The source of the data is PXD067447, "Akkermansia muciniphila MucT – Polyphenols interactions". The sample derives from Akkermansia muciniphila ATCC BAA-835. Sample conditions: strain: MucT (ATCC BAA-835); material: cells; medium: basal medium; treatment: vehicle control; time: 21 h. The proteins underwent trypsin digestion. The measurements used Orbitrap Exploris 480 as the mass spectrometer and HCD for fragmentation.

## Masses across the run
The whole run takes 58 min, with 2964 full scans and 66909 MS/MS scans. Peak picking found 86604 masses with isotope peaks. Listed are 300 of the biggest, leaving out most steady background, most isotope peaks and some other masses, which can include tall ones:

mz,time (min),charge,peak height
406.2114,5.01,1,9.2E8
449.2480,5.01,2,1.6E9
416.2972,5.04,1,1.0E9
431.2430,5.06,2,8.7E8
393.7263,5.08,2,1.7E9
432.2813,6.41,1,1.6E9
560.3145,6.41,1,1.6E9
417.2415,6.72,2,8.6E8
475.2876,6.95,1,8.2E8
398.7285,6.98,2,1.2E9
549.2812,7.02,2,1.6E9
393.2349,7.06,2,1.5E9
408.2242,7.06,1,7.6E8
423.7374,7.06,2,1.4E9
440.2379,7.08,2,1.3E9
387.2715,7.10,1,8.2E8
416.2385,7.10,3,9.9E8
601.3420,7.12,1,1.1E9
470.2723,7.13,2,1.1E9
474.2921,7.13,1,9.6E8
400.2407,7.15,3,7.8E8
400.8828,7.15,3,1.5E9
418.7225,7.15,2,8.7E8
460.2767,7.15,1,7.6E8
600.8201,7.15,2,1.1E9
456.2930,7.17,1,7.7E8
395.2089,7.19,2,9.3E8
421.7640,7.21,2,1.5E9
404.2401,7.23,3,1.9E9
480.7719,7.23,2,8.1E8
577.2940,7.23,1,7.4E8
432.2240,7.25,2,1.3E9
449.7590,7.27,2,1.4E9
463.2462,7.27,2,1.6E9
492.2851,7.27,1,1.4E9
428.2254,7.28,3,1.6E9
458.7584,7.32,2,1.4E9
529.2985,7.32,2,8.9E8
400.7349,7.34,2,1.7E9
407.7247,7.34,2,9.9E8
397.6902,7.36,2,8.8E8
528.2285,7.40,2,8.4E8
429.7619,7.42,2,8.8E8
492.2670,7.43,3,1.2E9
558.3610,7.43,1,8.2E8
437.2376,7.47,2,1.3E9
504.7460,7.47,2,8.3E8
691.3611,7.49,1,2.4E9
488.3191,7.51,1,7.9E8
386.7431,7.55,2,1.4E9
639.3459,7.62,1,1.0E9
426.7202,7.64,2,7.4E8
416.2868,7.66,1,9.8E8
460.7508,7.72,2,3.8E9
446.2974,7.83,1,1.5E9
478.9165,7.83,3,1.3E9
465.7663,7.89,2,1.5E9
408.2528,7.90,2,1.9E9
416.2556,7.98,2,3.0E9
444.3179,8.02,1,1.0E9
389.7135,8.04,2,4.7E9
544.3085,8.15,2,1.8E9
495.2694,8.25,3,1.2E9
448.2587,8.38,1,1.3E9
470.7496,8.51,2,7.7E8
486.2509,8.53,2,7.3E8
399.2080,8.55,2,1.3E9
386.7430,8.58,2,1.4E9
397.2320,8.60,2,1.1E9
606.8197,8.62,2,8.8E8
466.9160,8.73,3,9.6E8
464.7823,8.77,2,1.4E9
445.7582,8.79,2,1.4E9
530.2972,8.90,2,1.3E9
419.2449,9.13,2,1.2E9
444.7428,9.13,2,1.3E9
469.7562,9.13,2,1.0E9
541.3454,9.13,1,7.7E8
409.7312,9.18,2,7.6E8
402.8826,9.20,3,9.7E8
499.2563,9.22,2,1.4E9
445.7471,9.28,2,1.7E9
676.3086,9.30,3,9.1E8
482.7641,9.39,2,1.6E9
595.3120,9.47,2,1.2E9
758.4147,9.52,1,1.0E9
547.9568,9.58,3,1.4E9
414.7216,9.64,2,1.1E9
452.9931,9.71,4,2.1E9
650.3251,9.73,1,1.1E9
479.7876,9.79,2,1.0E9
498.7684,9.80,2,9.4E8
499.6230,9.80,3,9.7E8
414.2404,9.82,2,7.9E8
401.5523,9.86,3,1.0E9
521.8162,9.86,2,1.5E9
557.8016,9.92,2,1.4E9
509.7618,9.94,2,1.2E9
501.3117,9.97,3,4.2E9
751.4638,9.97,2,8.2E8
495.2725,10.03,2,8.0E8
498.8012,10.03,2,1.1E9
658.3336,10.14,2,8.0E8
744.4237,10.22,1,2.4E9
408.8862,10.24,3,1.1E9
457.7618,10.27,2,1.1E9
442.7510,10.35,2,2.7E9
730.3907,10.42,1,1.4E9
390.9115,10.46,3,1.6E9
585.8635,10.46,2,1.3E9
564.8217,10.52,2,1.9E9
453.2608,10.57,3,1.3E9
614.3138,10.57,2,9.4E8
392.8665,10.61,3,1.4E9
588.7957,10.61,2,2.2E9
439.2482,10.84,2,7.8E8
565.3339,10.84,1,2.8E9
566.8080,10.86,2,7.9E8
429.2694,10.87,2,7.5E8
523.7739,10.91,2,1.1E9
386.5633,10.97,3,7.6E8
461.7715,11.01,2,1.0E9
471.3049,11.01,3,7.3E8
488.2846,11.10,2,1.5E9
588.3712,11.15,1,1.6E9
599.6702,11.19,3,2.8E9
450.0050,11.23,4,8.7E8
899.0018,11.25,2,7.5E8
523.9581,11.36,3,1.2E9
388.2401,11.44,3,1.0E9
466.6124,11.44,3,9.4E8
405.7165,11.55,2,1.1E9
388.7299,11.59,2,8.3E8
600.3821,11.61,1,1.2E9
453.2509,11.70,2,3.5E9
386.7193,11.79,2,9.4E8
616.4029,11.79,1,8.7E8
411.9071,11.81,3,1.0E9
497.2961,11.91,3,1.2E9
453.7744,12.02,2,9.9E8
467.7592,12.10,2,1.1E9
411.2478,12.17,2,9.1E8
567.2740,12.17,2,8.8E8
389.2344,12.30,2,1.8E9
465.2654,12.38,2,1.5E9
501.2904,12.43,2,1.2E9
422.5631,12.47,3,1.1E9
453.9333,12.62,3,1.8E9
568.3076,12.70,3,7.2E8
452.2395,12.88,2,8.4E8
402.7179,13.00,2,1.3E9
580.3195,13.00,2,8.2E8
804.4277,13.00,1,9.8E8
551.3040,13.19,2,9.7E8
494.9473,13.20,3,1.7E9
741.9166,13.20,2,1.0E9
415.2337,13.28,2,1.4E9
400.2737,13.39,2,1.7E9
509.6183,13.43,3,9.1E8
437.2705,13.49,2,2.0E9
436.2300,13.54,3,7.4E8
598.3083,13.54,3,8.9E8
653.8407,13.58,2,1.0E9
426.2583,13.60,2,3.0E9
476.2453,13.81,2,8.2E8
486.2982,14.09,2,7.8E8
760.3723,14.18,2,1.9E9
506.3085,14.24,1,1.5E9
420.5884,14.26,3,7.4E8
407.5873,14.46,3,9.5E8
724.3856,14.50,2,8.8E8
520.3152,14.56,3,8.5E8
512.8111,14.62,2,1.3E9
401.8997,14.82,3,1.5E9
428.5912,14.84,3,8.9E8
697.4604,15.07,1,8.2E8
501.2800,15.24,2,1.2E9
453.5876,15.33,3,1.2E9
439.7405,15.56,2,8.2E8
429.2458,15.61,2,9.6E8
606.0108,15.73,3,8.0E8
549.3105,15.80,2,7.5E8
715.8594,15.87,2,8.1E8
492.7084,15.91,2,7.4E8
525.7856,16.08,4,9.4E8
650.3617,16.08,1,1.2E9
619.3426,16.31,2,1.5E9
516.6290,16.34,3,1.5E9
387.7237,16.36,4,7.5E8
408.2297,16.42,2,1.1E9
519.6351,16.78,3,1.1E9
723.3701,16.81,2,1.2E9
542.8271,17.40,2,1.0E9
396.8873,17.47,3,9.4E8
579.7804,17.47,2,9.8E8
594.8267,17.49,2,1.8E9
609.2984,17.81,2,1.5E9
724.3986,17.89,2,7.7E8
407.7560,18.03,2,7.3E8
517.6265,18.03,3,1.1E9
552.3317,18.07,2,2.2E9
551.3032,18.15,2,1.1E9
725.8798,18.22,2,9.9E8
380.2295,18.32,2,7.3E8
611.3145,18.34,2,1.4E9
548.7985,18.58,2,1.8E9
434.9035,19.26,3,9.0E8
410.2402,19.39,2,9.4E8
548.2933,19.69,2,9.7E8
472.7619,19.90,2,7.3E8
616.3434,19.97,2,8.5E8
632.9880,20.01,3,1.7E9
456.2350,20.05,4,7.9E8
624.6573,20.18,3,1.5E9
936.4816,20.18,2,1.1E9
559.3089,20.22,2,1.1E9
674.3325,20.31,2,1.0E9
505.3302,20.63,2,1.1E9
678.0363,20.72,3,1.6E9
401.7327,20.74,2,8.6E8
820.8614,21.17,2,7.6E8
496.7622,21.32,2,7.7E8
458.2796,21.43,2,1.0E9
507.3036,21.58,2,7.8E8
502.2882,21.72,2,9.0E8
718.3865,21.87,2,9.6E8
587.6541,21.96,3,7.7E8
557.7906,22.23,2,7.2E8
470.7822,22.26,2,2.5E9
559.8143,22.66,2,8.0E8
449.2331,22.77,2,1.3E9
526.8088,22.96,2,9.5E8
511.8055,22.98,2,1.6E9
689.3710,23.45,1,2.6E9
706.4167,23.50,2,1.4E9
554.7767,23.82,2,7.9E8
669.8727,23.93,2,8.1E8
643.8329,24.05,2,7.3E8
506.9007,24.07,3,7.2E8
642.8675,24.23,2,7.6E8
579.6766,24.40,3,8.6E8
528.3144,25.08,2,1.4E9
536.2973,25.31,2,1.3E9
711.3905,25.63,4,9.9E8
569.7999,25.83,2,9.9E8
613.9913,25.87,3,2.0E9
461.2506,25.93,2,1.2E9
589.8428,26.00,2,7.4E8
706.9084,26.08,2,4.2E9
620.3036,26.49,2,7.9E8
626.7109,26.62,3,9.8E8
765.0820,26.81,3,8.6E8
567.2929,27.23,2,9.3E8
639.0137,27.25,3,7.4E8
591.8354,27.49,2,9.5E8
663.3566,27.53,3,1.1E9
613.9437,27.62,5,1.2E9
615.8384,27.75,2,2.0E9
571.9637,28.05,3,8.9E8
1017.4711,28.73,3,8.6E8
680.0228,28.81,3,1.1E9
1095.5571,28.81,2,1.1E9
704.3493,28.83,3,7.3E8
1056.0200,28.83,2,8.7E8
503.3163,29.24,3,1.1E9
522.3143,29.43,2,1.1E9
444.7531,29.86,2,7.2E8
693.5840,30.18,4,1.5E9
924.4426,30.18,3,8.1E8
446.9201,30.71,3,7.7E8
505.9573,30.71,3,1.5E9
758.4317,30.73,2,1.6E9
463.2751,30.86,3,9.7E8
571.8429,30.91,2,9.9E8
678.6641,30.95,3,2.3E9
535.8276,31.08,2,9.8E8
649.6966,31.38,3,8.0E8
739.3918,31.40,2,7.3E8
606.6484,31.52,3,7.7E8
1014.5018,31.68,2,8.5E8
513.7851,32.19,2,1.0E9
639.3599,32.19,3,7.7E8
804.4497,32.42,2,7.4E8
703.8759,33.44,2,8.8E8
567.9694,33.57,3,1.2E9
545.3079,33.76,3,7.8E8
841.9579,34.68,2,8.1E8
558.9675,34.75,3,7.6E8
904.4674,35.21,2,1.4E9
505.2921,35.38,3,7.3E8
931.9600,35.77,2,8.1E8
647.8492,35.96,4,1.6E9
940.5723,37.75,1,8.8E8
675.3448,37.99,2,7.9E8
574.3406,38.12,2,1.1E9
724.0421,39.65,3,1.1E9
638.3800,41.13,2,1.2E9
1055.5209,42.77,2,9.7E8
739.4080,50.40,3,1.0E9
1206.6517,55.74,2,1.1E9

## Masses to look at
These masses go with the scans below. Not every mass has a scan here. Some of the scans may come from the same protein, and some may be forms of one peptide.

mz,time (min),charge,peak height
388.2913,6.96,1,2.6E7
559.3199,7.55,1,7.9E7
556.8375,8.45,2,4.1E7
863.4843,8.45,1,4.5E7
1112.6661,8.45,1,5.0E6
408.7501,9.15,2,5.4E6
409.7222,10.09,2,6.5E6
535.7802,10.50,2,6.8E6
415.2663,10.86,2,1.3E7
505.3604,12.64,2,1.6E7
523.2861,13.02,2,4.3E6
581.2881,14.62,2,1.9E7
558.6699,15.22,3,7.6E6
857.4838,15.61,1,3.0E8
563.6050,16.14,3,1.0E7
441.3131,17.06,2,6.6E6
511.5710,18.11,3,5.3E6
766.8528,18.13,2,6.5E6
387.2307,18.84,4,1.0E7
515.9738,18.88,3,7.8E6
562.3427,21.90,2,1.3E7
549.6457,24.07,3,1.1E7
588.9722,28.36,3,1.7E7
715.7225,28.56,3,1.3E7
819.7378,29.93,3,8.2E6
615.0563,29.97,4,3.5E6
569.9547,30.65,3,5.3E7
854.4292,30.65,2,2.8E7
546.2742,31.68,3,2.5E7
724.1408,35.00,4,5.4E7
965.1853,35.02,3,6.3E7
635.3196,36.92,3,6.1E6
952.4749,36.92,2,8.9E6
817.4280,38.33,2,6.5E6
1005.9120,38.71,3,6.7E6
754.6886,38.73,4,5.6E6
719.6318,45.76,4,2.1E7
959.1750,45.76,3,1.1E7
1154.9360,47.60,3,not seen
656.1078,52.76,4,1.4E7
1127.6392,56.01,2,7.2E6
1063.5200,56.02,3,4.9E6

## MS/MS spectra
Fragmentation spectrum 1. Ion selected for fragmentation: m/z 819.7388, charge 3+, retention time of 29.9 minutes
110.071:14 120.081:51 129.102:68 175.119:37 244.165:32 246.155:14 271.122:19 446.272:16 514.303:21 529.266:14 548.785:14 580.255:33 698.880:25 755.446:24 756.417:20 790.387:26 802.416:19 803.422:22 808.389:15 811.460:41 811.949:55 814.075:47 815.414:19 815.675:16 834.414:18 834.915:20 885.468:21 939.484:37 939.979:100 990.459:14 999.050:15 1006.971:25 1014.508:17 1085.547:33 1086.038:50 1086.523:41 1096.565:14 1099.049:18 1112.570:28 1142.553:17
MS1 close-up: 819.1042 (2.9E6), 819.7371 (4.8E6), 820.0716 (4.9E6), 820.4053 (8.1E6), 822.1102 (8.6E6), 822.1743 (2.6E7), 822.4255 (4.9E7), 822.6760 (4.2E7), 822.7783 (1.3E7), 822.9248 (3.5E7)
Ranking: {"MRYEPLPSSFFAGNREELASR": "90%"}
What each peak is: 120.081 [immonium F], 175.119 [y1], 271.122 [b2-17], 446.272 [y4], 580.255 [b4], 790.387 [b6], 814.075 [parent-17(3+)], 834.414 [y15(2+)], 834.915 [y15(2+) M+1], 939.484 [y17(2+)], 1014.508 [y9-17], 1085.547 [y19(2+)]

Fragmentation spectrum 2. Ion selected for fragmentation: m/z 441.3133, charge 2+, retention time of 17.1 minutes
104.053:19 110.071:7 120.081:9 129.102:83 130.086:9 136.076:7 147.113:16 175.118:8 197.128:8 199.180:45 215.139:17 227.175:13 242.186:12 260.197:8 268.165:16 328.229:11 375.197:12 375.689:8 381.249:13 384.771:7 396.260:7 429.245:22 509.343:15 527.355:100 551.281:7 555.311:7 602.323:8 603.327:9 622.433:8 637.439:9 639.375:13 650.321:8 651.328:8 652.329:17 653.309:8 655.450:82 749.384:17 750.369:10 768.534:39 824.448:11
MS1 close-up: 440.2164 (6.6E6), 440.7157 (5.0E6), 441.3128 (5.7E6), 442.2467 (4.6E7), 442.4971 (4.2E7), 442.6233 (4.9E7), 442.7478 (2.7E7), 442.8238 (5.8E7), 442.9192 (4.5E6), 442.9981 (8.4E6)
Ranking: {"ILKPGILK": "95%"}
What each peak is: 129.102 [y1-18], 130.086 [y1-17], 147.113 [y1], 199.180 [a2], 227.175 [b2], 242.186 [y2-18], 260.197 [y2], 268.165 [int. PGI], 328.229 [y6(2+)], 381.249 [int. PGIL], 384.771 [y7(2+)], 396.260 [int. LKPG], 509.343 [b5], 527.355 [y5], 622.433 [b6], 655.450 [y6], 768.534 [y7]

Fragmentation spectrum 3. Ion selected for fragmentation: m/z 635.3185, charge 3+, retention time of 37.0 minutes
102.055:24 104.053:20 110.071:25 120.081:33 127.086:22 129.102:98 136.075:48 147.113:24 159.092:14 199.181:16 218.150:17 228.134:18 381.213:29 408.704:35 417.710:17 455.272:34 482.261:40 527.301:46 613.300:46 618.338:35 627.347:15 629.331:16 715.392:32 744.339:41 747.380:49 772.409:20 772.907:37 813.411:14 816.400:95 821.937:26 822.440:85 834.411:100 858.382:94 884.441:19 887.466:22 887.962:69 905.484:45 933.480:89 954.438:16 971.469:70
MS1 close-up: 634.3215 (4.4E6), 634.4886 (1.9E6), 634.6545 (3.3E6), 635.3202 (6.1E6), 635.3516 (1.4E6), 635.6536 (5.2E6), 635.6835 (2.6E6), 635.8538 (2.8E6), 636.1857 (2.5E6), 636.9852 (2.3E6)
Ranking: {"QRAVYESVLNMMTYAK": "99%"}
What each peak is: 102.055 [immonium E], 104.053 [immonium M], 129.102 [y1-18], 136.075 [immonium Y], 147.113 [y1], 218.150 [y2], 228.134 [int. LN], 381.213 [y3], 408.704 [b7-18(2+)], 417.710 [b7(2+)], 455.272 [b4], 482.261 [y4], 613.300 [y5], 618.338 [b5], 744.339 [y6], 747.380 [b6], 816.400 [b7-18], 834.411 [b7], 858.382 [y7], 905.484 [a8], 933.480 [b8], 954.438 [y8-17], 971.469 [y8]

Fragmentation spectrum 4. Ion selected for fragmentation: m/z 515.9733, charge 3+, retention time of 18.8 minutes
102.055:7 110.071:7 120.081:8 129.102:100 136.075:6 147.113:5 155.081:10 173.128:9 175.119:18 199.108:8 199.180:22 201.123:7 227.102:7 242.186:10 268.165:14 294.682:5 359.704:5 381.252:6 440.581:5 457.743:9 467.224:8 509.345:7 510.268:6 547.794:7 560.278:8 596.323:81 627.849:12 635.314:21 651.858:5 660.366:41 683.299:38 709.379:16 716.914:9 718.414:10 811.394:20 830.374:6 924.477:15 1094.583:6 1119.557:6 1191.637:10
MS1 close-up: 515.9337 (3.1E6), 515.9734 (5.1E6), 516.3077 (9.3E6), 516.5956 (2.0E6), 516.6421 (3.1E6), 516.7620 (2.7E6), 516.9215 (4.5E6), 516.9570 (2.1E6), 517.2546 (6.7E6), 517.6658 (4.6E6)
Against scan 2, the neutral mass is about 664.29 Da heavier. The peaks in common include scan 2's b5. Moved by the same mass, divided by the ion's charge: scan 2's y1 to 811.394 (y6 here), y2 to 924.477 (y7 here), y5 to 1191.637 (y10 here), y6(2+) to 660.366 (y11(2+) here), y7(2+) to 716.914 (y12(2+) here).
Ranking: {"ILKPGILKSEYER": "99%"}
What each peak is: 102.055 [immonium E], 136.075 [immonium Y], 155.081 [int. PG], 175.119 [y1], 199.180 [a2], 242.186 [int. LK], 268.165 [int. PGI], 381.252 [int. PGIL], 440.581 [y11(3+)], 467.224 [y3], 509.345 [b5], 547.794 [y9(2+)], 596.323 [y10(2+)], 651.858 [y11-17(2+)], 660.366 [y11(2+)], 683.299 [y5], 716.914 [y12(2+)], 811.394 [y6], 924.477 [y7], 1094.583 [y9], 1191.637 [y10]

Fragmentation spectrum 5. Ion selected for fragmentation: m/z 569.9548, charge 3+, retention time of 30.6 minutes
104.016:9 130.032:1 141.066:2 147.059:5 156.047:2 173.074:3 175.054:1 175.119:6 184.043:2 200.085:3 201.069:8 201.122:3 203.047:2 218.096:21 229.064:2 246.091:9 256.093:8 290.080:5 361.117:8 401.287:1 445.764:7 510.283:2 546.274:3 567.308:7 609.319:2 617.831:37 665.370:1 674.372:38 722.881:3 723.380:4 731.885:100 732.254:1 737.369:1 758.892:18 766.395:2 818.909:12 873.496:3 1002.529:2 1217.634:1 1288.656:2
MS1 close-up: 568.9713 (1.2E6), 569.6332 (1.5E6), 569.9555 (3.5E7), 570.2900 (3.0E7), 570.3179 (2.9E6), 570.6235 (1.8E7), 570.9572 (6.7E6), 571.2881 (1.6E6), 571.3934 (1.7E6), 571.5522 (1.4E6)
Ranking: {"AC[Propionamide]DITNEGFRELLR": "90%"}
What each peak is: 175.119 [y1], 218.096 [a2], 246.091 [b2], 290.080 [int. C[Propionamide]D], 361.117 [b3], 401.287 [y3], 445.764 [y7(2+)], 510.283 [y8(2+)], 546.274 [y13(3+)], 567.308 [y9(2+)], 609.319 [y10-17(2+)], 617.831 [y10(2+)], 665.370 [y11-18(2+)], 674.372 [y11(2+)], 722.881 [y12-18(2+)], 723.380 [y12-18(2+) M+1], 731.885 [y12(2+)], 818.909 [y13(2+)], 873.496 [y7-17], 1002.529 [y8-17], 1217.634 [y10-17]

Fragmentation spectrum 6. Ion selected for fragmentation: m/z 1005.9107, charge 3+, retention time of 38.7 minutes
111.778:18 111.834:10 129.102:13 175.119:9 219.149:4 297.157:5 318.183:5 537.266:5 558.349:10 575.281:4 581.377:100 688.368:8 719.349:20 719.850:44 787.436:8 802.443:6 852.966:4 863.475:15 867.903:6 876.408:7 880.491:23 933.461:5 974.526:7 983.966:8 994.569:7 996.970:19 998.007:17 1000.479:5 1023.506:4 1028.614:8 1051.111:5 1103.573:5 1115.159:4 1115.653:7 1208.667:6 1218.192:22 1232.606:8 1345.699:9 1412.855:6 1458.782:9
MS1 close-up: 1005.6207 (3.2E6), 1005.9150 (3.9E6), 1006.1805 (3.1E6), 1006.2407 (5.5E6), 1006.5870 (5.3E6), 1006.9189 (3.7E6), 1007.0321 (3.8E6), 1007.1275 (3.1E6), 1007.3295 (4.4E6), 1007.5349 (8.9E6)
Ranking: {"VFAAGELVKLGLITPAQVAEKPSDPPIVR": "90%"}
What each peak is: 175.119 [y1], 219.149 [a2], 297.157 [int. PAQ], 318.183 [b3], 575.281 [b6], 581.377 [y5], 688.368 [b7], 787.436 [b8], 802.443 [y15(2+)], 852.966 [y16(2+)], 863.475 [y8-17], 880.491 [y8], 994.569 [y19(2+)], 1028.614 [b10], 1051.111 [y20(2+)], 1115.159 [y21(2+)], 1115.653 [y21(2+) M+1], 1208.667 [y11], 1218.192 [b24(2+)], 1412.855 [b14]

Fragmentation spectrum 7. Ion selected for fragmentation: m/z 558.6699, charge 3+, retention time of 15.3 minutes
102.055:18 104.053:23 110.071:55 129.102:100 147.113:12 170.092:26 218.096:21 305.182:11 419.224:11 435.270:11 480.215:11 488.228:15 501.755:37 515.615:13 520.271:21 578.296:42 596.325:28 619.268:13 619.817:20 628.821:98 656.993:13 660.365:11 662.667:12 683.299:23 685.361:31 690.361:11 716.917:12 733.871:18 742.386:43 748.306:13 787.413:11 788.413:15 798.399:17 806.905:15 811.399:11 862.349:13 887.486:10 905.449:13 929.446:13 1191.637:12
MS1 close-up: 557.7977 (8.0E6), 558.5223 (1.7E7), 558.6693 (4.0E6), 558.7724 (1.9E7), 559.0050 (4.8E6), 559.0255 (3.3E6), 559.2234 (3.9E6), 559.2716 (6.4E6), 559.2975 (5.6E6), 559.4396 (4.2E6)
Compared with scan 4, this peptide measures about 128.09 Da heavier. The peaks in common include that scan's y5, y6, y10, y10(2+), y11(2+) and y12(2+).
Ranking: {"KILKPGILKSEYER": "90%"}
What each peak is: 102.055 [immonium E], 596.325 [y10(2+)], 660.365 [y11(2+)], 683.299 [y5], 716.917 [y12(2+)], 811.399 [y6], 1191.637 [y10]
Looks chimeric with: NMKNMENLTNDRLHTNGTK (4+), giving 147.113 [y1], 305.182 [y3], 419.224 [y4], 488.228 [b4], 520.271 [y5], 619.268 [b5]

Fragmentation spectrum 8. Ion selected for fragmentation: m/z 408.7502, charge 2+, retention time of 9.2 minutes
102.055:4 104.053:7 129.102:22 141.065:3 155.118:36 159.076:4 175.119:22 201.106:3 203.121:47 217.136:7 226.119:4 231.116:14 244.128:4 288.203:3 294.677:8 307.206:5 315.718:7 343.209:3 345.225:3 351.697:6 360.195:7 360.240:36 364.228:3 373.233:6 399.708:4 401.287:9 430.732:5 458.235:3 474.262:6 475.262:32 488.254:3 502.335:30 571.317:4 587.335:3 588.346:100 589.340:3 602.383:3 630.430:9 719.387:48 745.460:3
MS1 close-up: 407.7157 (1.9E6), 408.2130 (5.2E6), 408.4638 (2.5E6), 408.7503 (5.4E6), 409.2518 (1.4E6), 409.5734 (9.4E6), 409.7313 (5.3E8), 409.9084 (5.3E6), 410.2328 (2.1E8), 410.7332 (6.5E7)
Ranking: {"ADKTLIR": "99%"}
What each peak is: 159.076 [a2], 175.119 [y1], 288.203 [y2], 307.206 [y5-17(2+)], 315.718 [y5(2+)], 364.228 [y6-18(2+)], 373.233 [y6(2+)], 401.287 [y3], 502.335 [y4], 630.430 [y5], 745.460 [y6]

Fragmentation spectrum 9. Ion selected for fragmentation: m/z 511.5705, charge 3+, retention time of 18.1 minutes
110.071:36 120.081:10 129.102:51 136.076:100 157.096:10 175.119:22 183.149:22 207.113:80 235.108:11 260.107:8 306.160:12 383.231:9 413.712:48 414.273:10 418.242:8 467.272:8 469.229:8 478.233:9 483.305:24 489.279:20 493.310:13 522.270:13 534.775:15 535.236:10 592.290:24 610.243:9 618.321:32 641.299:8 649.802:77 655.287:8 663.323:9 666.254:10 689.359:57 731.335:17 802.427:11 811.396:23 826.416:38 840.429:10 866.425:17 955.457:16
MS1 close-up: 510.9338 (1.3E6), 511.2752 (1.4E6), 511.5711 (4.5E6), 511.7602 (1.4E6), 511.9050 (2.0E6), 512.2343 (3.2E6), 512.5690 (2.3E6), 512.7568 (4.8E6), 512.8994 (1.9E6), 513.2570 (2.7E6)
Ranking: {"AYDDLEHAEAATAR": "99%"}
What each peak is: 110.071 [immonium H], 136.076 [immonium Y], 175.119 [y1], 207.113 [a2], 235.108 [b2], 413.712 [y8(2+)], 418.242 [y4], 469.229 [y9-18(2+)], 478.233 [y9(2+)], 489.279 [y5], 534.775 [y10(2+)], 592.290 [y11(2+)], 618.321 [y6], 649.802 [y12(2+)], 689.359 [y7], 731.335 [y13(2+)], 826.416 [y8], 955.457 [y9]

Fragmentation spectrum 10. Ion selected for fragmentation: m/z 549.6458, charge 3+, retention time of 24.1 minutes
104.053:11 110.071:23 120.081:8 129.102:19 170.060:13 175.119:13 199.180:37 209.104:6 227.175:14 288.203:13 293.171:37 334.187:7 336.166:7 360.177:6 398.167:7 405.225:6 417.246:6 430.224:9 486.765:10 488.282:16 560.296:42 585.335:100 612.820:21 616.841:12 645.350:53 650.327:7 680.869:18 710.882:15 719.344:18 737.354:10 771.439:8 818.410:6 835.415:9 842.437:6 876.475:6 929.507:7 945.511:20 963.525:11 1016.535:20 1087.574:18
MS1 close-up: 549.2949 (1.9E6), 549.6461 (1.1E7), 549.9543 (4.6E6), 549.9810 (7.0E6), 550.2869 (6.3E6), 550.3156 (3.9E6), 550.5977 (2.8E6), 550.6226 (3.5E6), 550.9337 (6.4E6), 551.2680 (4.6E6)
Ranking: {"LLPVHASSASVPAELR": "99%"}
What each peak is: 110.071 [immonium H], 175.119 [y1], 199.180 [a2], 209.104 [int. HA], 227.175 [b2], 288.203 [y2], 293.171 [y5(2+)], 334.187 [int. PVH], 405.225 [int. PVHA], 417.246 [y3], 488.282 [y4], 585.335 [y5], 612.820 [y12(2+)], 710.882 [y14(2+)], 771.439 [y7], 929.507 [y9], 945.511 [b10-18], 963.525 [b10], 1016.535 [y10], 1087.574 [y11]

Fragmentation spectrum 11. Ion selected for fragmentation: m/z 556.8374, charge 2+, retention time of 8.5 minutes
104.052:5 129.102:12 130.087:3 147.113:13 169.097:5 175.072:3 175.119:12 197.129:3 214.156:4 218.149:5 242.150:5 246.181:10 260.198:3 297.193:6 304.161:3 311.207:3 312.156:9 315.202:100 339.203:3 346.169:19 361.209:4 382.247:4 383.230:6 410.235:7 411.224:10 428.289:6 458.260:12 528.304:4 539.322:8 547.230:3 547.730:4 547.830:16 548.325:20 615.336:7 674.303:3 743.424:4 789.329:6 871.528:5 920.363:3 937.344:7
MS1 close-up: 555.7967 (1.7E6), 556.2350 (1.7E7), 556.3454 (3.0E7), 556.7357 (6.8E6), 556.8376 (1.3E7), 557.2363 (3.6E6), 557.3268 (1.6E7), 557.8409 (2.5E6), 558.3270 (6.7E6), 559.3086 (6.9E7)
Ranking: {"QIKKPEEIK": "99%"}
What each peak is: 129.102 [y1-18], 130.087 [y1-17], 147.113 [y1], 214.156 [a2], 242.150 [b2], 260.198 [y2], 547.830 [parent-18(2+)], 548.325 [parent-17(2+)], 615.336 [y5], 743.424 [y6], 871.528 [y7]

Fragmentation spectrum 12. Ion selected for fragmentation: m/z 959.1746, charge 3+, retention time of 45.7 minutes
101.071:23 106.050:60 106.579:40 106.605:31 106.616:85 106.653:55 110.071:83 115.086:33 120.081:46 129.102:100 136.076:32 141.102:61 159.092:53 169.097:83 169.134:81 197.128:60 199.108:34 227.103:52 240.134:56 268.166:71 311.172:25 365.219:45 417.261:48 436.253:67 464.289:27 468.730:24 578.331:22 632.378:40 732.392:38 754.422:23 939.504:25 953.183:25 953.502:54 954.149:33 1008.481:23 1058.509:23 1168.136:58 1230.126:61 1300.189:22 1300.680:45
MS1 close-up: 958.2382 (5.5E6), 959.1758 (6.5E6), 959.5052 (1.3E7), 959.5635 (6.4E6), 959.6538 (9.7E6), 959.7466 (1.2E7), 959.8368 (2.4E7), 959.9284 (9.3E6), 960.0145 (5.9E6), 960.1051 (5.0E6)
Ranking: {"FIRPGVGEWQIEGFLANEFISRGPR": "60%"}
What each peak is: 101.071 [immonium Q], 120.081 [immonium F], 159.092 [immonium W], 417.261 [b3], 732.392 [y13(2+)], 953.183 [parent-18(3+)], 953.502 [parent-17(3+)], 1230.126 [y22(2+)]

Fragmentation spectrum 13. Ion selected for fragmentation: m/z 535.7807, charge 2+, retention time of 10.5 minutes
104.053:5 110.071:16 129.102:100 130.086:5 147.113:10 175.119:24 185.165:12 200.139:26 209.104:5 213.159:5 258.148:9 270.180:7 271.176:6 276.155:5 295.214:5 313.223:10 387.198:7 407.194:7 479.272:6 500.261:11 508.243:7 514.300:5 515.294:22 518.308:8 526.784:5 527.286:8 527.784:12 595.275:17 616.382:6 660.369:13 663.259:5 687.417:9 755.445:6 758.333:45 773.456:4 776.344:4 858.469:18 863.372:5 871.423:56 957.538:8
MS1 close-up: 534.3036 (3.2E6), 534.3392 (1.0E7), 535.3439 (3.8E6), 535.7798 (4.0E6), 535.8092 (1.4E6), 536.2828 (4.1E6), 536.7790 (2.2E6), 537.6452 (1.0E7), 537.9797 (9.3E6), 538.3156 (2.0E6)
Ranking: {"AKIYSTMEK": "99%"}
What each peak is: 104.053 [immonium M], 129.102 [y1-18], 130.086 [y1-17], 147.113 [y1], 200.139 [b2], 258.148 [y2-18], 276.155 [y2], 295.214 [b3-18], 313.223 [b3], 407.194 [y3], 500.261 [y8(2+)], 508.243 [y4], 595.275 [y5], 758.333 [y6], 871.423 [y7]
Looks chimeric with: MMRDELSKEESSSNPDRK (4+), giving 515.294 [y4], 663.259 [b5], 776.344 [b6], 863.372 [b7]

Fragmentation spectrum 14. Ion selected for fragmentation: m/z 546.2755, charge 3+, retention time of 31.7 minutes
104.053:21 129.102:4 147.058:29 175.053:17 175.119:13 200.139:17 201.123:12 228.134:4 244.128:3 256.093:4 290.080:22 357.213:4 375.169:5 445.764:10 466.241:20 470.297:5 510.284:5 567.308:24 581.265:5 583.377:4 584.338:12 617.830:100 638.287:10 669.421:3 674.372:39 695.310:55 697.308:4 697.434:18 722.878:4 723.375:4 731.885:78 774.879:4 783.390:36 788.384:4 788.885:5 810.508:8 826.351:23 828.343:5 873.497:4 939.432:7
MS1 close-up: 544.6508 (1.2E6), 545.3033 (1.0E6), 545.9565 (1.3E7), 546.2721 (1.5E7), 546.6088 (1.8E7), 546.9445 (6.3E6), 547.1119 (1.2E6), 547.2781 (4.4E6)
Against scan 5, the neutral mass is about 71.04 Da lighter. Shared peaks include scan 5's y1, y7(2+), y8(2+), y9(2+), y10(2+), y11(2+) and y12(2+). Shifted by that mass, divided by the ion's charge: scan 5's b2 to 175.053, b3 to 290.080, y13(2+) to 783.390.
Ranking: {"ACDITNEGFRELLR": "99%"}
What each peak is: 147.058 [a2], 175.053 [b2], 175.119 [y1], 290.080 [b3], 445.764 [y7(2+)], 510.284 [y8(2+)], 567.308 [y9(2+)], 617.830 [y10(2+)], 674.372 [y11(2+)], 722.878 [y12-18(2+)], 723.375 [y12-17(2+)], 731.885 [y12(2+)], 774.879 [y13-17(2+)], 783.390 [y13(2+)], 873.497 [y7-17]

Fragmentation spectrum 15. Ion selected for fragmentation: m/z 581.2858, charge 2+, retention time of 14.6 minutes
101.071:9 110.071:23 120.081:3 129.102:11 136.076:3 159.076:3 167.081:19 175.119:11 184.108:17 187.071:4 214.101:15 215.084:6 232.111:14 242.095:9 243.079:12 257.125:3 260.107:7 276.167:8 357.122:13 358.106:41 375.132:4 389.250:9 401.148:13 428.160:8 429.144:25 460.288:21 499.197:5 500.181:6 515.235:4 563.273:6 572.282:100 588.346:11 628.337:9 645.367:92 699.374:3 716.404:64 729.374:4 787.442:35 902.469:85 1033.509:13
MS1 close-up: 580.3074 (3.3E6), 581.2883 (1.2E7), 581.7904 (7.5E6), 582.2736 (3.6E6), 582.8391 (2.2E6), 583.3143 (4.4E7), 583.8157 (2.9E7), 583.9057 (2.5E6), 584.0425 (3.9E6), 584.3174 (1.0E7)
Ranking: {"QMDAAGQALTR": "99%"}
What each peak is: 101.071 [a1], 159.076 [int. DA-28], 175.119 [y1], 187.071 [int. DA], 232.111 [a2], 242.095 [b2-18], 243.079 [b2-17], 257.125 [int. AGQ], 260.107 [b2], 276.167 [y2], 357.122 [b3-18], 358.106 [b3-17], 375.132 [b3], 389.250 [y3], 428.160 [b4-18], 429.144 [b4-17], 460.288 [y4], 499.197 [b5-18], 500.181 [b5-17], 572.282 [parent-18(2+)], 588.346 [y5], 628.337 [y6-17], 645.367 [y6], 699.374 [y7-17], 716.404 [y7], 787.442 [y8], 902.469 [y9], 1033.509 [y10]

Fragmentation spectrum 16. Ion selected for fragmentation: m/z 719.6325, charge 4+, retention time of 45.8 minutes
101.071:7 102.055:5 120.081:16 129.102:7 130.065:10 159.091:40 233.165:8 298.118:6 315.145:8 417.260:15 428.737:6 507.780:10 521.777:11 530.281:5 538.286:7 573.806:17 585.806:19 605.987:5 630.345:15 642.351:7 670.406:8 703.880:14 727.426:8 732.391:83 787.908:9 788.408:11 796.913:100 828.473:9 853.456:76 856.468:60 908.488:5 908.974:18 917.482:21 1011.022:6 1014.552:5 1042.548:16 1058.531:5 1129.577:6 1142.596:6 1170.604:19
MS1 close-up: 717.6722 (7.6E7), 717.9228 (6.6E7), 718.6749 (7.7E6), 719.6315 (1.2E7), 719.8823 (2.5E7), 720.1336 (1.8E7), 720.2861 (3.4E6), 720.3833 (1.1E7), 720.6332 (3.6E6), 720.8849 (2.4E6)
Ranking: {"FIRPGVGEWQIEGFLANEFISRGPR": "99%"}
What each peak is: 101.071 [immonium Q], 102.055 [immonium E], 120.081 [immonium F], 159.091 [immonium W], 233.165 [a2], 315.145 [int. WQ], 417.260 [b3], 428.737 [b8(2+)], 521.777 [b9(2+)], 538.286 [y9(2+)], 573.806 [y10(2+)], 585.806 [b10(2+)], 630.345 [y11(2+)], 642.351 [b11(2+)], 670.406 [b6], 703.880 [y12(2+)], 727.426 [b7], 732.391 [y13(2+)], 787.908 [y14-18(2+)], 788.408 [y14-18(2+) M+1], 796.913 [y14(2+)], 828.473 [a8], 853.456 [y15(2+)], 856.468 [b8], 908.974 [y16-17(2+)], 917.482 [y16(2+)], 1014.552 [a9], 1042.548 [b9], 1058.531 [y9-17], 1129.577 [y10-17], 1170.604 [b10]

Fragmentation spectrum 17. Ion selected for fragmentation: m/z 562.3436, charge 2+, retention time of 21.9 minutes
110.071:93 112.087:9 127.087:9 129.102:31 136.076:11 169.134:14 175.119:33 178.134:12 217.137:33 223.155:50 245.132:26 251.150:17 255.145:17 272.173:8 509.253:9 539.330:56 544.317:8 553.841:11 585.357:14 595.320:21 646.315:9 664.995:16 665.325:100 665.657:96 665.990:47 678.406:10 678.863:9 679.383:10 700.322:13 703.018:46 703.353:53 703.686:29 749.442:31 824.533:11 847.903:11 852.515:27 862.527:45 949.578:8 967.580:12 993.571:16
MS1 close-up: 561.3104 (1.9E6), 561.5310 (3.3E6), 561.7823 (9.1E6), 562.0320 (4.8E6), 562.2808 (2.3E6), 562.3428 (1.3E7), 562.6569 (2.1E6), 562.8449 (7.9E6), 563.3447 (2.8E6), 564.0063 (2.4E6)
Ranking: {"LMLARPGLPR": "90%"}
What each peak is: 112.087 [immonium R-17], 175.119 [y1], 217.137 [a2], 245.132 [b2], 255.145 [y2-17], 272.173 [y2], 539.330 [y5], 585.357 [b5], 678.406 [y6-17], 749.442 [y7-17], 852.515 [b8], 862.527 [y8-17], 949.578 [b9], 993.571 [y9-17]

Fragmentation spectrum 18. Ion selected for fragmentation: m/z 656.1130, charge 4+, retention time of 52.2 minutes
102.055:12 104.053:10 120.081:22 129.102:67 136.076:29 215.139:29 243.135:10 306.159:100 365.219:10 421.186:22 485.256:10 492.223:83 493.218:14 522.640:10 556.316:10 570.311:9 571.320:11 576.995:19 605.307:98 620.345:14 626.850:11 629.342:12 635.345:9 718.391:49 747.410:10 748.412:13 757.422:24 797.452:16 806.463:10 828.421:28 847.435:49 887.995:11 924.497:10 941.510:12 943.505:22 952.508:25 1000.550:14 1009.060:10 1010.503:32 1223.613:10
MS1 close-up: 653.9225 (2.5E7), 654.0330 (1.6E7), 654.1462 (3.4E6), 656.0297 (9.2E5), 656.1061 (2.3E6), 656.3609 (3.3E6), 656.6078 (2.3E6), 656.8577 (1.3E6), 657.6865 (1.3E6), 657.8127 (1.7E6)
Ranking: {"ELKEKFPDAVLKNVYEILADMR": "90%"}
What each peak is: 102.055 [a1], 104.053 [immonium M], 120.081 [immonium F], 136.076 [immonium Y], 215.139 [a2], 243.135 [b2], 306.159 [y2], 421.186 [y3], 485.256 [b8-18(2+)], 492.223 [y4], 570.311 [b10-18(2+)], 605.307 [y5], 626.850 [b11-18(2+)], 635.345 [b16(3+)], 718.391 [y6], 748.412 [b13-17(2+)], 757.422 [b6-18], 797.452 [b14-18(2+)], 806.463 [b14(2+)], 847.435 [y7], 887.995 [b15(2+)], 943.505 [b16-18(2+)], 952.508 [b16(2+)], 1000.550 [b17-17(2+)], 1009.060 [b17(2+)], 1010.503 [y8], 1223.613 [y10]

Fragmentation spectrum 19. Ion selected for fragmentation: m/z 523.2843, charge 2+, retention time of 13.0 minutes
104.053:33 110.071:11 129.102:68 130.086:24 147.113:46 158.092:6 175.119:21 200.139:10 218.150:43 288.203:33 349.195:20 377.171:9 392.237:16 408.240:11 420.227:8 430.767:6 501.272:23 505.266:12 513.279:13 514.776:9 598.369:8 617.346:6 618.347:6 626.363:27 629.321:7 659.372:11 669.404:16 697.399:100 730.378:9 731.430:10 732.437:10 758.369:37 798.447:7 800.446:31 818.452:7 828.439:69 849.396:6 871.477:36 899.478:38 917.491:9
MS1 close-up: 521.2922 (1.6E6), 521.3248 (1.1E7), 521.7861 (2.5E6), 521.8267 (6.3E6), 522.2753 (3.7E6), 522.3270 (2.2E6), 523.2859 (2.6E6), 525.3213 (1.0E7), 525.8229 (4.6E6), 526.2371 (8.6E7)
Ranking: {"TERLEELR": "99%"}
What each peak is: 158.092 [y1-17], 175.119 [y1], 288.203 [y2], 408.240 [y6(2+)], 514.776 [parent-17(2+)], 629.321 [b5], 659.372 [y5], 730.378 [a6], 758.369 [b6], 798.447 [y6-17]
Looks chimeric with: ARDVALAMAK (2+), giving 147.113 [y1], 218.150 [y2], 420.227 [y4], 513.279 [b5], 626.363 [b6], 697.399 [b7], 828.439 [b8], 899.478 [b9]

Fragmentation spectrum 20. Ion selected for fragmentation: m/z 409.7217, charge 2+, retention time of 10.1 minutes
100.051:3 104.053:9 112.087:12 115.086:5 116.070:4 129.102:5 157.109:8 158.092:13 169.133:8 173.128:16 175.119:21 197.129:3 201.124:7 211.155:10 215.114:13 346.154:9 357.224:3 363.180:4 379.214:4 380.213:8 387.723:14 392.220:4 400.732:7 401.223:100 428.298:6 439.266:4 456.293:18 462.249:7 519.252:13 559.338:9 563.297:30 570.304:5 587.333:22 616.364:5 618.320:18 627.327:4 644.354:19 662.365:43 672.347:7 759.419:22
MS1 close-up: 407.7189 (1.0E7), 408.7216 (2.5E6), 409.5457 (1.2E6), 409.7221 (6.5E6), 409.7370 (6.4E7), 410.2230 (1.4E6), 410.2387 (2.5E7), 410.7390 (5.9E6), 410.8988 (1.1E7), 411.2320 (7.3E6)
Ranking: {"SLVSQER": "95%"}
What each peak is: 112.087 [immonium R-17], 157.109 [y1-18], 158.092 [y1-17], 173.128 [a2], 175.119 [y1], 201.124 [b2], 519.252 [y4], 618.320 [y5]
Looks chimeric with: RVTVMGR (2+), giving 357.224 [b3], 363.180 [y3], 456.293 [b4], 462.249 [y4], 563.297 [y5], 587.333 [b5], 644.354 [b6], 662.365 [y6]

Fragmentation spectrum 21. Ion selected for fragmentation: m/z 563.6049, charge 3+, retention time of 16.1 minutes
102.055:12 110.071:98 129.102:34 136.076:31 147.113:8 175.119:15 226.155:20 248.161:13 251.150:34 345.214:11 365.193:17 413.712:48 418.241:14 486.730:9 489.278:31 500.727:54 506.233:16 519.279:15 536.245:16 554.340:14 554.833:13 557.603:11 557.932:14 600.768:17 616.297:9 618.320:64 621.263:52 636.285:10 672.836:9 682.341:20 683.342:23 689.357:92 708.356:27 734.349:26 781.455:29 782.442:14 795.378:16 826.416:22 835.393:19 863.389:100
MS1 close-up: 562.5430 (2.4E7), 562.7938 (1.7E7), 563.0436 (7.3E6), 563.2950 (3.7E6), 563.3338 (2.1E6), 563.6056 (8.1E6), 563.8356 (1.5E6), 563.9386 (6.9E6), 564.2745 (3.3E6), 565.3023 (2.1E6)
Relative to scan 9, the neutral mass is about 156.10 Da heavier. Recurring here: scan 9's y1, y4, y5, y6, y7, y8 and y8(2+).
Ranking: {"RAYDDLEHAEAATAR": "99%"}
What each peak is: 102.055 [immonium E], 110.071 [immonium H], 136.076 [immonium Y], 175.119 [y1], 413.712 [y8(2+)], 418.241 [y4], 489.278 [y5], 500.727 [b8(2+)], 506.233 [b4], 536.245 [b9(2+)], 557.603 [parent-18(3+)], 557.932 [parent-17(3+)], 600.768 [b10(2+)], 618.320 [y6], 621.263 [b5], 636.285 [b11(2+)], 689.357 [y7], 734.349 [b6], 826.416 [y8], 835.393 [a7], 863.389 [b7]

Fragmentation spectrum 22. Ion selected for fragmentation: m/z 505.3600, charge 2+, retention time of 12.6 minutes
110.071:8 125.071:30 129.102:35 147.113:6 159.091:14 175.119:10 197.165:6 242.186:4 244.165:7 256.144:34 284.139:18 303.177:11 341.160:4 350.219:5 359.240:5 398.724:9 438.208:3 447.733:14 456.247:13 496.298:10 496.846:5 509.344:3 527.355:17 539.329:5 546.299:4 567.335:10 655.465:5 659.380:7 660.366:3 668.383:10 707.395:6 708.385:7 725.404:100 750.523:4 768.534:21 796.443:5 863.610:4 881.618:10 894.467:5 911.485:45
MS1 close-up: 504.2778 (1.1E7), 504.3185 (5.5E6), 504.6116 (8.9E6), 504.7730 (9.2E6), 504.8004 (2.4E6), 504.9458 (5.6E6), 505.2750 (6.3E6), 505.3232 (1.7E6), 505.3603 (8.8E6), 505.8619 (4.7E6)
Relative to scan 2, the neutral mass is about 128.09 Da heavier. Shared peaks include scan 2's y1, y5 and y7. Moved by the same mass: that scan's b6 to 750.523 (b7 here).
Ranking: {"KILKPGILK": "90%"}
What each peak is: 129.102 [y1-18], 147.113 [y1], 242.186 [b2], 496.846 [parent-17(2+)], 527.355 [y5], 750.523 [b7], 768.534 [y7], 863.610 [b8], 881.618 [y8]

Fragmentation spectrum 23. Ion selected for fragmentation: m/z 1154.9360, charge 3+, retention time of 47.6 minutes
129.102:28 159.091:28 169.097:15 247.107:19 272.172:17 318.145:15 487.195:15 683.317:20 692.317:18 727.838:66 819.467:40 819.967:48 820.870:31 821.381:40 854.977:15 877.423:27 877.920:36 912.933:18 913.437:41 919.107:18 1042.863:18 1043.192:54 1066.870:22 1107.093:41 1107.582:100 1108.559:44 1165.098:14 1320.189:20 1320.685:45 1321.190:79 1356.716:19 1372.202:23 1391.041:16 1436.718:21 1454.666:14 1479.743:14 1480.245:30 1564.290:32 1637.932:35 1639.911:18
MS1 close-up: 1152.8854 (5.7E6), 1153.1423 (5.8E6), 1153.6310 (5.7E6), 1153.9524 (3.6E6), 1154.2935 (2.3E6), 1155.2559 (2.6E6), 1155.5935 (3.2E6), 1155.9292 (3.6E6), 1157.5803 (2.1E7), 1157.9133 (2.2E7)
Ranking: {"AAHELERMDASTAAWLAPLAGVNLELKEIEGR with an M+1 precursor": "60%"}
What each peak is: 159.091 [immonium W], 683.317 [b13-18(2+)], 692.317 [b13(2+)], 727.838 [b14(2+)], 819.467 [y15(2+)], 819.967 [y15(2+) M+1], 820.870 [b15(2+)], 854.977 [y16(2+)], 877.423 [b16(2+)], 877.920 [b16(2+) M+1], 912.933 [b17(2+)], 913.437 [b17(2+) M+1], 1454.666 [b14], 1637.932 [y15]

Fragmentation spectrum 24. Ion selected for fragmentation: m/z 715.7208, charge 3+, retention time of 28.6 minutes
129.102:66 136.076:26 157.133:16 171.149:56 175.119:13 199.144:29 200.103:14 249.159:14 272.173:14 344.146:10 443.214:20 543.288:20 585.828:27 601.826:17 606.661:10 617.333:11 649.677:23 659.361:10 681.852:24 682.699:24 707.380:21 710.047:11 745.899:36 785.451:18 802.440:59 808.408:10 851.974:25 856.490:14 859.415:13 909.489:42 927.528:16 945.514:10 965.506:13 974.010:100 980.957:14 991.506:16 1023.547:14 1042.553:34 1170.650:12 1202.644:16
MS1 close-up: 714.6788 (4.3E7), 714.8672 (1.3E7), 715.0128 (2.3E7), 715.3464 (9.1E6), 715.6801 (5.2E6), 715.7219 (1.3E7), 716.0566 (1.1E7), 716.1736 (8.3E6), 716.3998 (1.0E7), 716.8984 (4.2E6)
Ranking: {"VVEDVLKERPGSQAALFMR": "99%"}
What each peak is: 171.149 [a2], 175.119 [y1], 199.144 [b2], 200.103 [int. QA], 344.146 [int. VED], 443.214 [b4], 606.661 [y16(3+)], 617.333 [y11(2+)], 649.677 [y17(3+)], 681.852 [y12(2+)], 682.699 [y18(3+)], 710.047 [parent-17(3+)], 745.899 [y13(2+)], 802.440 [y14(2+)], 851.974 [y15(2+)], 909.489 [y16(2+)], 965.506 [y17-17(2+)], 974.010 [y17(2+)], 1023.547 [y18(2+)]
Looks chimeric with: LFKDAASLLAEPR (2+), giving 272.173 [y2], 785.451 [y7], 856.490 [y8], 927.528 [y9], 1042.553 [y10], 1170.650 [y11]

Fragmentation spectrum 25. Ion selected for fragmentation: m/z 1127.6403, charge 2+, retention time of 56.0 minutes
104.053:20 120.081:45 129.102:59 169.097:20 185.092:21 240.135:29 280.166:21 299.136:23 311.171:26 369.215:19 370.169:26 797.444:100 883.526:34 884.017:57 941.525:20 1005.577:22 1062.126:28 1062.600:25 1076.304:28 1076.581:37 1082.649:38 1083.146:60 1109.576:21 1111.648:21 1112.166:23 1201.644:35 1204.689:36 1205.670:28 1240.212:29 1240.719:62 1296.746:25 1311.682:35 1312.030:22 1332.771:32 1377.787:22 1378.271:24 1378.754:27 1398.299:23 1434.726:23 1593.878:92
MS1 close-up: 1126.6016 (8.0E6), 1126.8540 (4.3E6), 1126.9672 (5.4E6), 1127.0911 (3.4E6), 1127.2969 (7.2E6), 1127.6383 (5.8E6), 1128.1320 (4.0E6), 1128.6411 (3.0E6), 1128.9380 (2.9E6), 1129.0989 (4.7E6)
Ranking: {"FSSLLLPPVVPYPAEWVLAR": "30%"}
What each peak is: 120.081 [immonium F], 797.444 [y14(2+)], 941.525 [y8], 1201.644 [y10], 1593.878 [y14]

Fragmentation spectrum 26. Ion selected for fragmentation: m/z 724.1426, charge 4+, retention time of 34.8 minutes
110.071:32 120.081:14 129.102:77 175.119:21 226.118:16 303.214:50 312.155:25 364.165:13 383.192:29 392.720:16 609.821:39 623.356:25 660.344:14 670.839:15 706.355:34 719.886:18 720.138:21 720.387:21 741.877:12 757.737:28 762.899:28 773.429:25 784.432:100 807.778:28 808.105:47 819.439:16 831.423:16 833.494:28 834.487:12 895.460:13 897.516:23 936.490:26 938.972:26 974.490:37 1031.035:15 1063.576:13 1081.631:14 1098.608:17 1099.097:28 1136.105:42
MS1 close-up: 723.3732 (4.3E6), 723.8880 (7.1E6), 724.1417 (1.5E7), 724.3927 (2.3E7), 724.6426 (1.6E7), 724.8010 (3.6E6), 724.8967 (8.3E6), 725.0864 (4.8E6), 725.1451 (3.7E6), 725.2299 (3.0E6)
Ranking: {"KFSFLPIIASGKDTCVLHYIQNDKR": "90%"}
What each peak is: 110.071 [immonium H], 120.081 [immonium F], 175.119 [y1], 303.214 [y2], 623.356 [b5], 660.344 [y5], 719.886 [parent-17(4+)], 720.138 [parent-17(4+) M+1], 720.387 [parent-17(4+) M+2], 757.737 [y20(3+)], 773.429 [y6], 833.494 [b7], 895.460 [y15(2+)], 936.490 [y7], 938.972 [y16(2+)], 974.490 [y17(2+)], 1031.035 [y18(2+)], 1136.105 [y20(2+)]

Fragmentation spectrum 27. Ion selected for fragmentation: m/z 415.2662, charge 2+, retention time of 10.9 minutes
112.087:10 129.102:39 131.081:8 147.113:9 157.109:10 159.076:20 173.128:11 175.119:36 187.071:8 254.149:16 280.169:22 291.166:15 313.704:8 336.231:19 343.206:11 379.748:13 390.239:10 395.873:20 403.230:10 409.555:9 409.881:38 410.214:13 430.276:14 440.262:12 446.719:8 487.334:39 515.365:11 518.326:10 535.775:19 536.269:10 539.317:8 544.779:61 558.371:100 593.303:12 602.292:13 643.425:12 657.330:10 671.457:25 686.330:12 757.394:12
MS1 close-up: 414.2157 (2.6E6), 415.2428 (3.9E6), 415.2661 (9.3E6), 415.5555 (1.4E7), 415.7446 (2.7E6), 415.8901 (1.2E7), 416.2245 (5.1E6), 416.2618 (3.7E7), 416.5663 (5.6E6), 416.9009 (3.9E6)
Ranking: {"ASIAALRK": "99%"}
What each peak is: 112.087 [immonium R-17], 129.102 [y1-18], 131.081 [a2], 147.113 [y1], 159.076 [b2], 254.149 [b3-18], 336.231 [y6(2+)], 379.748 [y7(2+)], 487.334 [y4], 558.371 [y5], 671.457 [y6]

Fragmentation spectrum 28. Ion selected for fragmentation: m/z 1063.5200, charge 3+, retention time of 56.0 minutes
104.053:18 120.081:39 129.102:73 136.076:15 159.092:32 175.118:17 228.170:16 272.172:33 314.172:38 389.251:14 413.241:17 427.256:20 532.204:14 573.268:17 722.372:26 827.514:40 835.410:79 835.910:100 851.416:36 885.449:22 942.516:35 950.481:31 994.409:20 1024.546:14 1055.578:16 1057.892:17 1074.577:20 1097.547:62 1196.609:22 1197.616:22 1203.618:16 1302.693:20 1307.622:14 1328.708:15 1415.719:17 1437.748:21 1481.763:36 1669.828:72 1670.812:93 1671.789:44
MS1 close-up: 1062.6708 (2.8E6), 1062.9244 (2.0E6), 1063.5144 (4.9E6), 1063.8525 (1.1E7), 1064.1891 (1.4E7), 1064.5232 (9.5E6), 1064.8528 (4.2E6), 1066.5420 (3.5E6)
Ranking: {"WTDEYDALLEALVPSASMVFVEANQHPR": "90%"}
What each peak is: 104.053 [immonium M], 120.081 [immonium F], 136.076 [immonium Y], 159.092 [immonium W], 175.118 [y1], 272.172 [y2], 314.172 [int. LEA], 413.241 [int. DALL], 427.256 [int. ALLE], 532.204 [b4], 573.268 [int. PSASMV], 722.372 [y6], 835.410 [y15(2+)], 835.910 [y15(2+) M+1], 851.416 [y7], 950.481 [y8], 994.409 [b8], 1097.547 [y9], 1196.609 [y10], 1197.616 [y10 M+1], 1669.828 [y15]

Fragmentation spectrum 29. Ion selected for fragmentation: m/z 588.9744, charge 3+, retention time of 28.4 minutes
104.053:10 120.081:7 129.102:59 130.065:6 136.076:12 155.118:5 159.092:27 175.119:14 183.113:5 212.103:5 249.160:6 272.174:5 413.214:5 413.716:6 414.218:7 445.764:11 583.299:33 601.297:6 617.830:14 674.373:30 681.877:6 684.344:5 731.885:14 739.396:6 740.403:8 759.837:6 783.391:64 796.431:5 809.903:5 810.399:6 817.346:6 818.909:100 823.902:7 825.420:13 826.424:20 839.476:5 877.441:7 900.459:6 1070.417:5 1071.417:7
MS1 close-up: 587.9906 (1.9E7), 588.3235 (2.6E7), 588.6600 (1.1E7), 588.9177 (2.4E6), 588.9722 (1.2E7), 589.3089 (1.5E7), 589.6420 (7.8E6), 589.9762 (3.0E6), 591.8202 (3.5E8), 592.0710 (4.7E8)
Against scan 14, this peptide measures about 128.10 Da heavier. Recurring here: that scan's y1, y7(2+), y10(2+), y11(2+), y12(2+) and y13(2+).
Ranking: {"KACDITNEGFRELLR": "99%"}
What each peak is: 120.081 [immonium F], 175.119 [y1], 183.113 [b2-17], 445.764 [y7(2+)], 583.299 [parent-17(3+)], 617.830 [y10(2+)], 674.373 [y11(2+)], 731.885 [y12(2+)], 783.391 [y13(2+)], 809.903 [y14-18(2+)], 810.399 [y14-17(2+)], 818.909 [y14(2+)]

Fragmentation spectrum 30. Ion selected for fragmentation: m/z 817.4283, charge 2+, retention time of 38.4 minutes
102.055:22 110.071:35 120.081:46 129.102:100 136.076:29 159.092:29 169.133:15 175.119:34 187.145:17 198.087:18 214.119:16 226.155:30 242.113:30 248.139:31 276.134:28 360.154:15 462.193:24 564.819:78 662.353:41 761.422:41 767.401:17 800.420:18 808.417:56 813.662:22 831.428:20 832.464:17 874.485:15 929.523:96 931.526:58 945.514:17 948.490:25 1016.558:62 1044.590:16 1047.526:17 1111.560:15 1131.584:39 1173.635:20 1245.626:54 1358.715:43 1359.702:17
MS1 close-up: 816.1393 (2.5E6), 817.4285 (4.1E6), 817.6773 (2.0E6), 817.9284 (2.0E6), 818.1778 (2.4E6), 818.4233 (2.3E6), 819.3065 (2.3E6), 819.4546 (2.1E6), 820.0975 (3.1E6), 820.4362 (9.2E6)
Ranking: {"QFLNDSPCTLNLLR": "90%"}
What each peak is: 120.081 [immonium F], 175.119 [y1], 248.139 [a2], 276.134 [b2], 808.417 [parent-18(2+)], 832.464 [y7], 929.523 [y8], 1016.558 [y9], 1131.584 [y10], 1245.626 [y11], 1358.715 [y12]

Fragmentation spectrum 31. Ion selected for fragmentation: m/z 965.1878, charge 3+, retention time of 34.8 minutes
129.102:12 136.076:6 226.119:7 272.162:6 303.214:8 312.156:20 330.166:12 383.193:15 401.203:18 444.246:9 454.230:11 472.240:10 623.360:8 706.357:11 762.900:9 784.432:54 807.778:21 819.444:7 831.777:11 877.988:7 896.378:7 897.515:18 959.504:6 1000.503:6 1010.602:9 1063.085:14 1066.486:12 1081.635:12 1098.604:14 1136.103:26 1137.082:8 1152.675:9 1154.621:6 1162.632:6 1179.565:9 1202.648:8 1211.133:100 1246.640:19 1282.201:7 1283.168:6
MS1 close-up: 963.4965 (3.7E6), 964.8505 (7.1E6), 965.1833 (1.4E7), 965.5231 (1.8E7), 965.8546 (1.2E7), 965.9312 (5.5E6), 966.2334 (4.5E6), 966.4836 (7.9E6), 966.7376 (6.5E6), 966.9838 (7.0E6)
Ranking: {"ESLAAPQAGDVVHQLSHAAIIPSSLQPR with an M+1 precursor": "90%"}
What each peak is: 226.119 [int. PQ], 272.162 [int. SLA], 312.156 [b3-18], 330.166 [b3], 383.193 [b4-18], 401.203 [b4], 444.246 [a5], 454.230 [b5-18], 472.240 [b5], 784.432 [y7], 877.988 [y16(2+)], 897.515 [y8], 1010.602 [y9], 1063.085 [y20(2+)], 1081.635 [y10], 1098.604 [y21(2+)], 1152.675 [y11], 1162.632 [y22(2+)], 1202.648 [y23-17(2+)], 1282.201 [y25(2+)]

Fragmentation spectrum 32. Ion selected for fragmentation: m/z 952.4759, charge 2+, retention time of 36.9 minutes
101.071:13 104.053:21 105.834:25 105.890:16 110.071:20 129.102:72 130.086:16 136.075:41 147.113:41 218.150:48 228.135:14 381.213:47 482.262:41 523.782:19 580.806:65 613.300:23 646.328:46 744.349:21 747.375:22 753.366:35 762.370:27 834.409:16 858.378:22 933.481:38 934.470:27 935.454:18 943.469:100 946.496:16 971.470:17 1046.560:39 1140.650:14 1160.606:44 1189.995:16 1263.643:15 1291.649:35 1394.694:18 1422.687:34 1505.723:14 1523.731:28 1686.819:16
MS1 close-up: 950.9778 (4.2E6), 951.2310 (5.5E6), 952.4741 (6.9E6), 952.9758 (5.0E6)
The same neutral mass as scan 3, in a different charge state and at about the same time. Shared peaks include that scan's y1, y2, y3, y4, y5, y6, y7 and y8.
Ranking: {"QRAVYESVLNMMTYAK": "99%"}
What each peak is: 101.071 [a1], 104.053 [immonium M], 129.102 [y1-18], 130.086 [y1-17], 136.075 [immonium Y], 147.113 [y1], 218.150 [y2], 228.135 [int. LN], 381.213 [y3], 482.262 [y4], 523.782 [b9(2+)], 580.806 [b10(2+)], 613.300 [y5], 646.328 [b11(2+)], 744.349 [y6], 747.375 [b6], 753.366 [b13-18(2+)], 762.370 [b13(2+)], 834.409 [b7], 858.378 [y7], 933.481 [b8], 943.469 [parent-18(2+)], 971.470 [y8], 1046.560 [b9], 1160.606 [b10], 1291.649 [b11], 1394.694 [a12], 1422.687 [b12], 1505.723 [b13-18], 1523.731 [b13], 1686.819 [b14]

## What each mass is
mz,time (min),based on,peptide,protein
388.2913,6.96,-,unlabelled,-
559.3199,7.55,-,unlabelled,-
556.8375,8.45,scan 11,QIKKPEEIK,Xaa-Pro aminopeptidase (B2UR47)
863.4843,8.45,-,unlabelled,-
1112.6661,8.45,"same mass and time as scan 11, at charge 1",QIKKPEEIK,Xaa-Pro aminopeptidase (B2UR47)
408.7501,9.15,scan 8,ADKTLIR,DNA repair protein RecN (B2UQH5)
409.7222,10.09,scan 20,SLVSQER,DNA repair protein RecN (B2UQH5)
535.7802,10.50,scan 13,AKIYSTMEK,SAM-dependent methyltransferase (B2UPT1)
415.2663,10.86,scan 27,ASIAALRK,DNA repair protein RecN (B2UQH5)
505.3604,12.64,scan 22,KILKPGILK,Xaa-Pro aminopeptidase (B2UR47)
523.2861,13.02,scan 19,TERLEELR,DNA repair protein RecN (B2UQH5)
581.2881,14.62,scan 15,QMDAAGQALTR,DNA repair protein RecN (B2UQH5)
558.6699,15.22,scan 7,KILKPGILKSEYER,Xaa-Pro aminopeptidase (B2UR47)
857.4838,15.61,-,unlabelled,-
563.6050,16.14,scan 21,RAYDDLEHAEAATAR,DNA repair protein RecN (B2UQH5)
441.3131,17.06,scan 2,ILKPGILK,Xaa-Pro aminopeptidase (B2UR47)
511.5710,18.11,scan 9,AYDDLEHAEAATAR,DNA repair protein RecN (B2UQH5)
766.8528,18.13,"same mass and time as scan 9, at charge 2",AYDDLEHAEAATAR,DNA repair protein RecN (B2UQH5)
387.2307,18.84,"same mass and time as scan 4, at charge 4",ILKPGILKSEYER,Xaa-Pro aminopeptidase (B2UR47)
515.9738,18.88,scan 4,ILKPGILKSEYER,Xaa-Pro aminopeptidase (B2UR47)
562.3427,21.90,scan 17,LMLARPGLPR,Tetratricopeptide TPR_2 repeat protein (B2UPU7)
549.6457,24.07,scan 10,LLPVHASSASVPAELR,DEAD-box ATP-dependent RNA helicase RhpA (B2UL73)
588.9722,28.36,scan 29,KACDITNEGFRELLR,Xaa-Pro aminopeptidase (B2UR47)
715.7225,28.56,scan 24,VVEDVLKERPGSQAALFMR,Tetratricopeptide TPR_2 repeat protein (B2UPU7)
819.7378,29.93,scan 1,MRYEPLPSSFFAGNREELASR,Xaa-Pro aminopeptidase (B2UR47)
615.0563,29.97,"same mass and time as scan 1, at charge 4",MRYEPLPSSFFAGNREELASR,Xaa-Pro aminopeptidase (B2UR47)
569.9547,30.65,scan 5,AC[Propionamide]DITNEGFRELLR,Xaa-Pro aminopeptidase (B2UR47)
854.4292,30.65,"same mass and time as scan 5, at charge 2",AC[Propionamide]DITNEGFRELLR,Xaa-Pro aminopeptidase (B2UR47)
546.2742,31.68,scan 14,ACDITNEGFRELLR,Xaa-Pro aminopeptidase (B2UR47)
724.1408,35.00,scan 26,KFSFLPIIASGKDTCVLHYIQNDKR,Xaa-Pro aminopeptidase (B2UR47)
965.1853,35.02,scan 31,ESLAAPQAGDVVHQLSHAAIIPSSLQPR with an M+1 precursor,ParB-like partition protein (B2ULT3)
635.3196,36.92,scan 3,QRAVYESVLNMMTYAK,Xaa-Pro aminopeptidase (B2UR47)
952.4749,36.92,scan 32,QRAVYESVLNMMTYAK,Xaa-Pro aminopeptidase (B2UR47)
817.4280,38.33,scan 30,QFLNDSPCTLNLLR,DNA repair protein RecN (B2UQH5)
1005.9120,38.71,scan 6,VFAAGELVKLGLITPAQVAEKPSDPPIVR,Xaa-Pro aminopeptidase (B2UR47)
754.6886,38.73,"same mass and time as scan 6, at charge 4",VFAAGELVKLGLITPAQVAEKPSDPPIVR,Xaa-Pro aminopeptidase (B2UR47)
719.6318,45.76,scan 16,FIRPGVGEWQIEGFLANEFISRGPR,Xaa-Pro aminopeptidase (B2UR47)
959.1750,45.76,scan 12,FIRPGVGEWQIEGFLANEFISRGPR (uncertain),"Xaa-Pro aminopeptidase (B2UR47), if the peptide is right"
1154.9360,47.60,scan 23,AAHELERMDASTAAWLAPLAGVNLELKEIEGR with an M+1 precursor (uncertain),"DNA repair protein RecN (B2UQH5), if the peptide is right"
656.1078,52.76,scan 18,ELKEKFPDAVLKNVYEILADMR,Xaa-Pro aminopeptidase (B2UR47)
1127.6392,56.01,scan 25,FSSLLLPPVVPYPAEWVLAR (only a guess),"Tetratricopeptide TPR_2 repeat protein (B2UPU7), if the peptide is right"
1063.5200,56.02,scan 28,WTDEYDALLEALVPSASMVFVEANQHPR,Xaa-Pro aminopeptidase (B2UR47)

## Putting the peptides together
- Scans 1, 2, 3, 4, 5, 6, 7, 11, 14, 16, 18, 22, 26, 28, 29 and 32: 14 peptides of Xaa-Pro aminopeptidase (Amuc_1106, B2UR47). These scans cover residues 1-21, 111-138, 153-183, 187-251, 287-316 and 320-348 of its 427 residues. Scan 12 may belong here too.
- Scans 8, 9, 15, 19, 20, 21, 27 and 30: 8 peptides of DNA repair protein RecN (Amuc_0877, B2UQH5). These scans cover residues 50-56, 106-119, 136-142, 172-186 and 341-367 of its 552 residues. Scan 23 may belong here too.
- Scans 17 and 24: 2 peptides of Tetratricopeptide TPR_2 repeat protein (Amuc_2168, B2UPU7). These scans cover residues 208-226 and 358-367 of its 537 residues. Scan 25 may belong here too.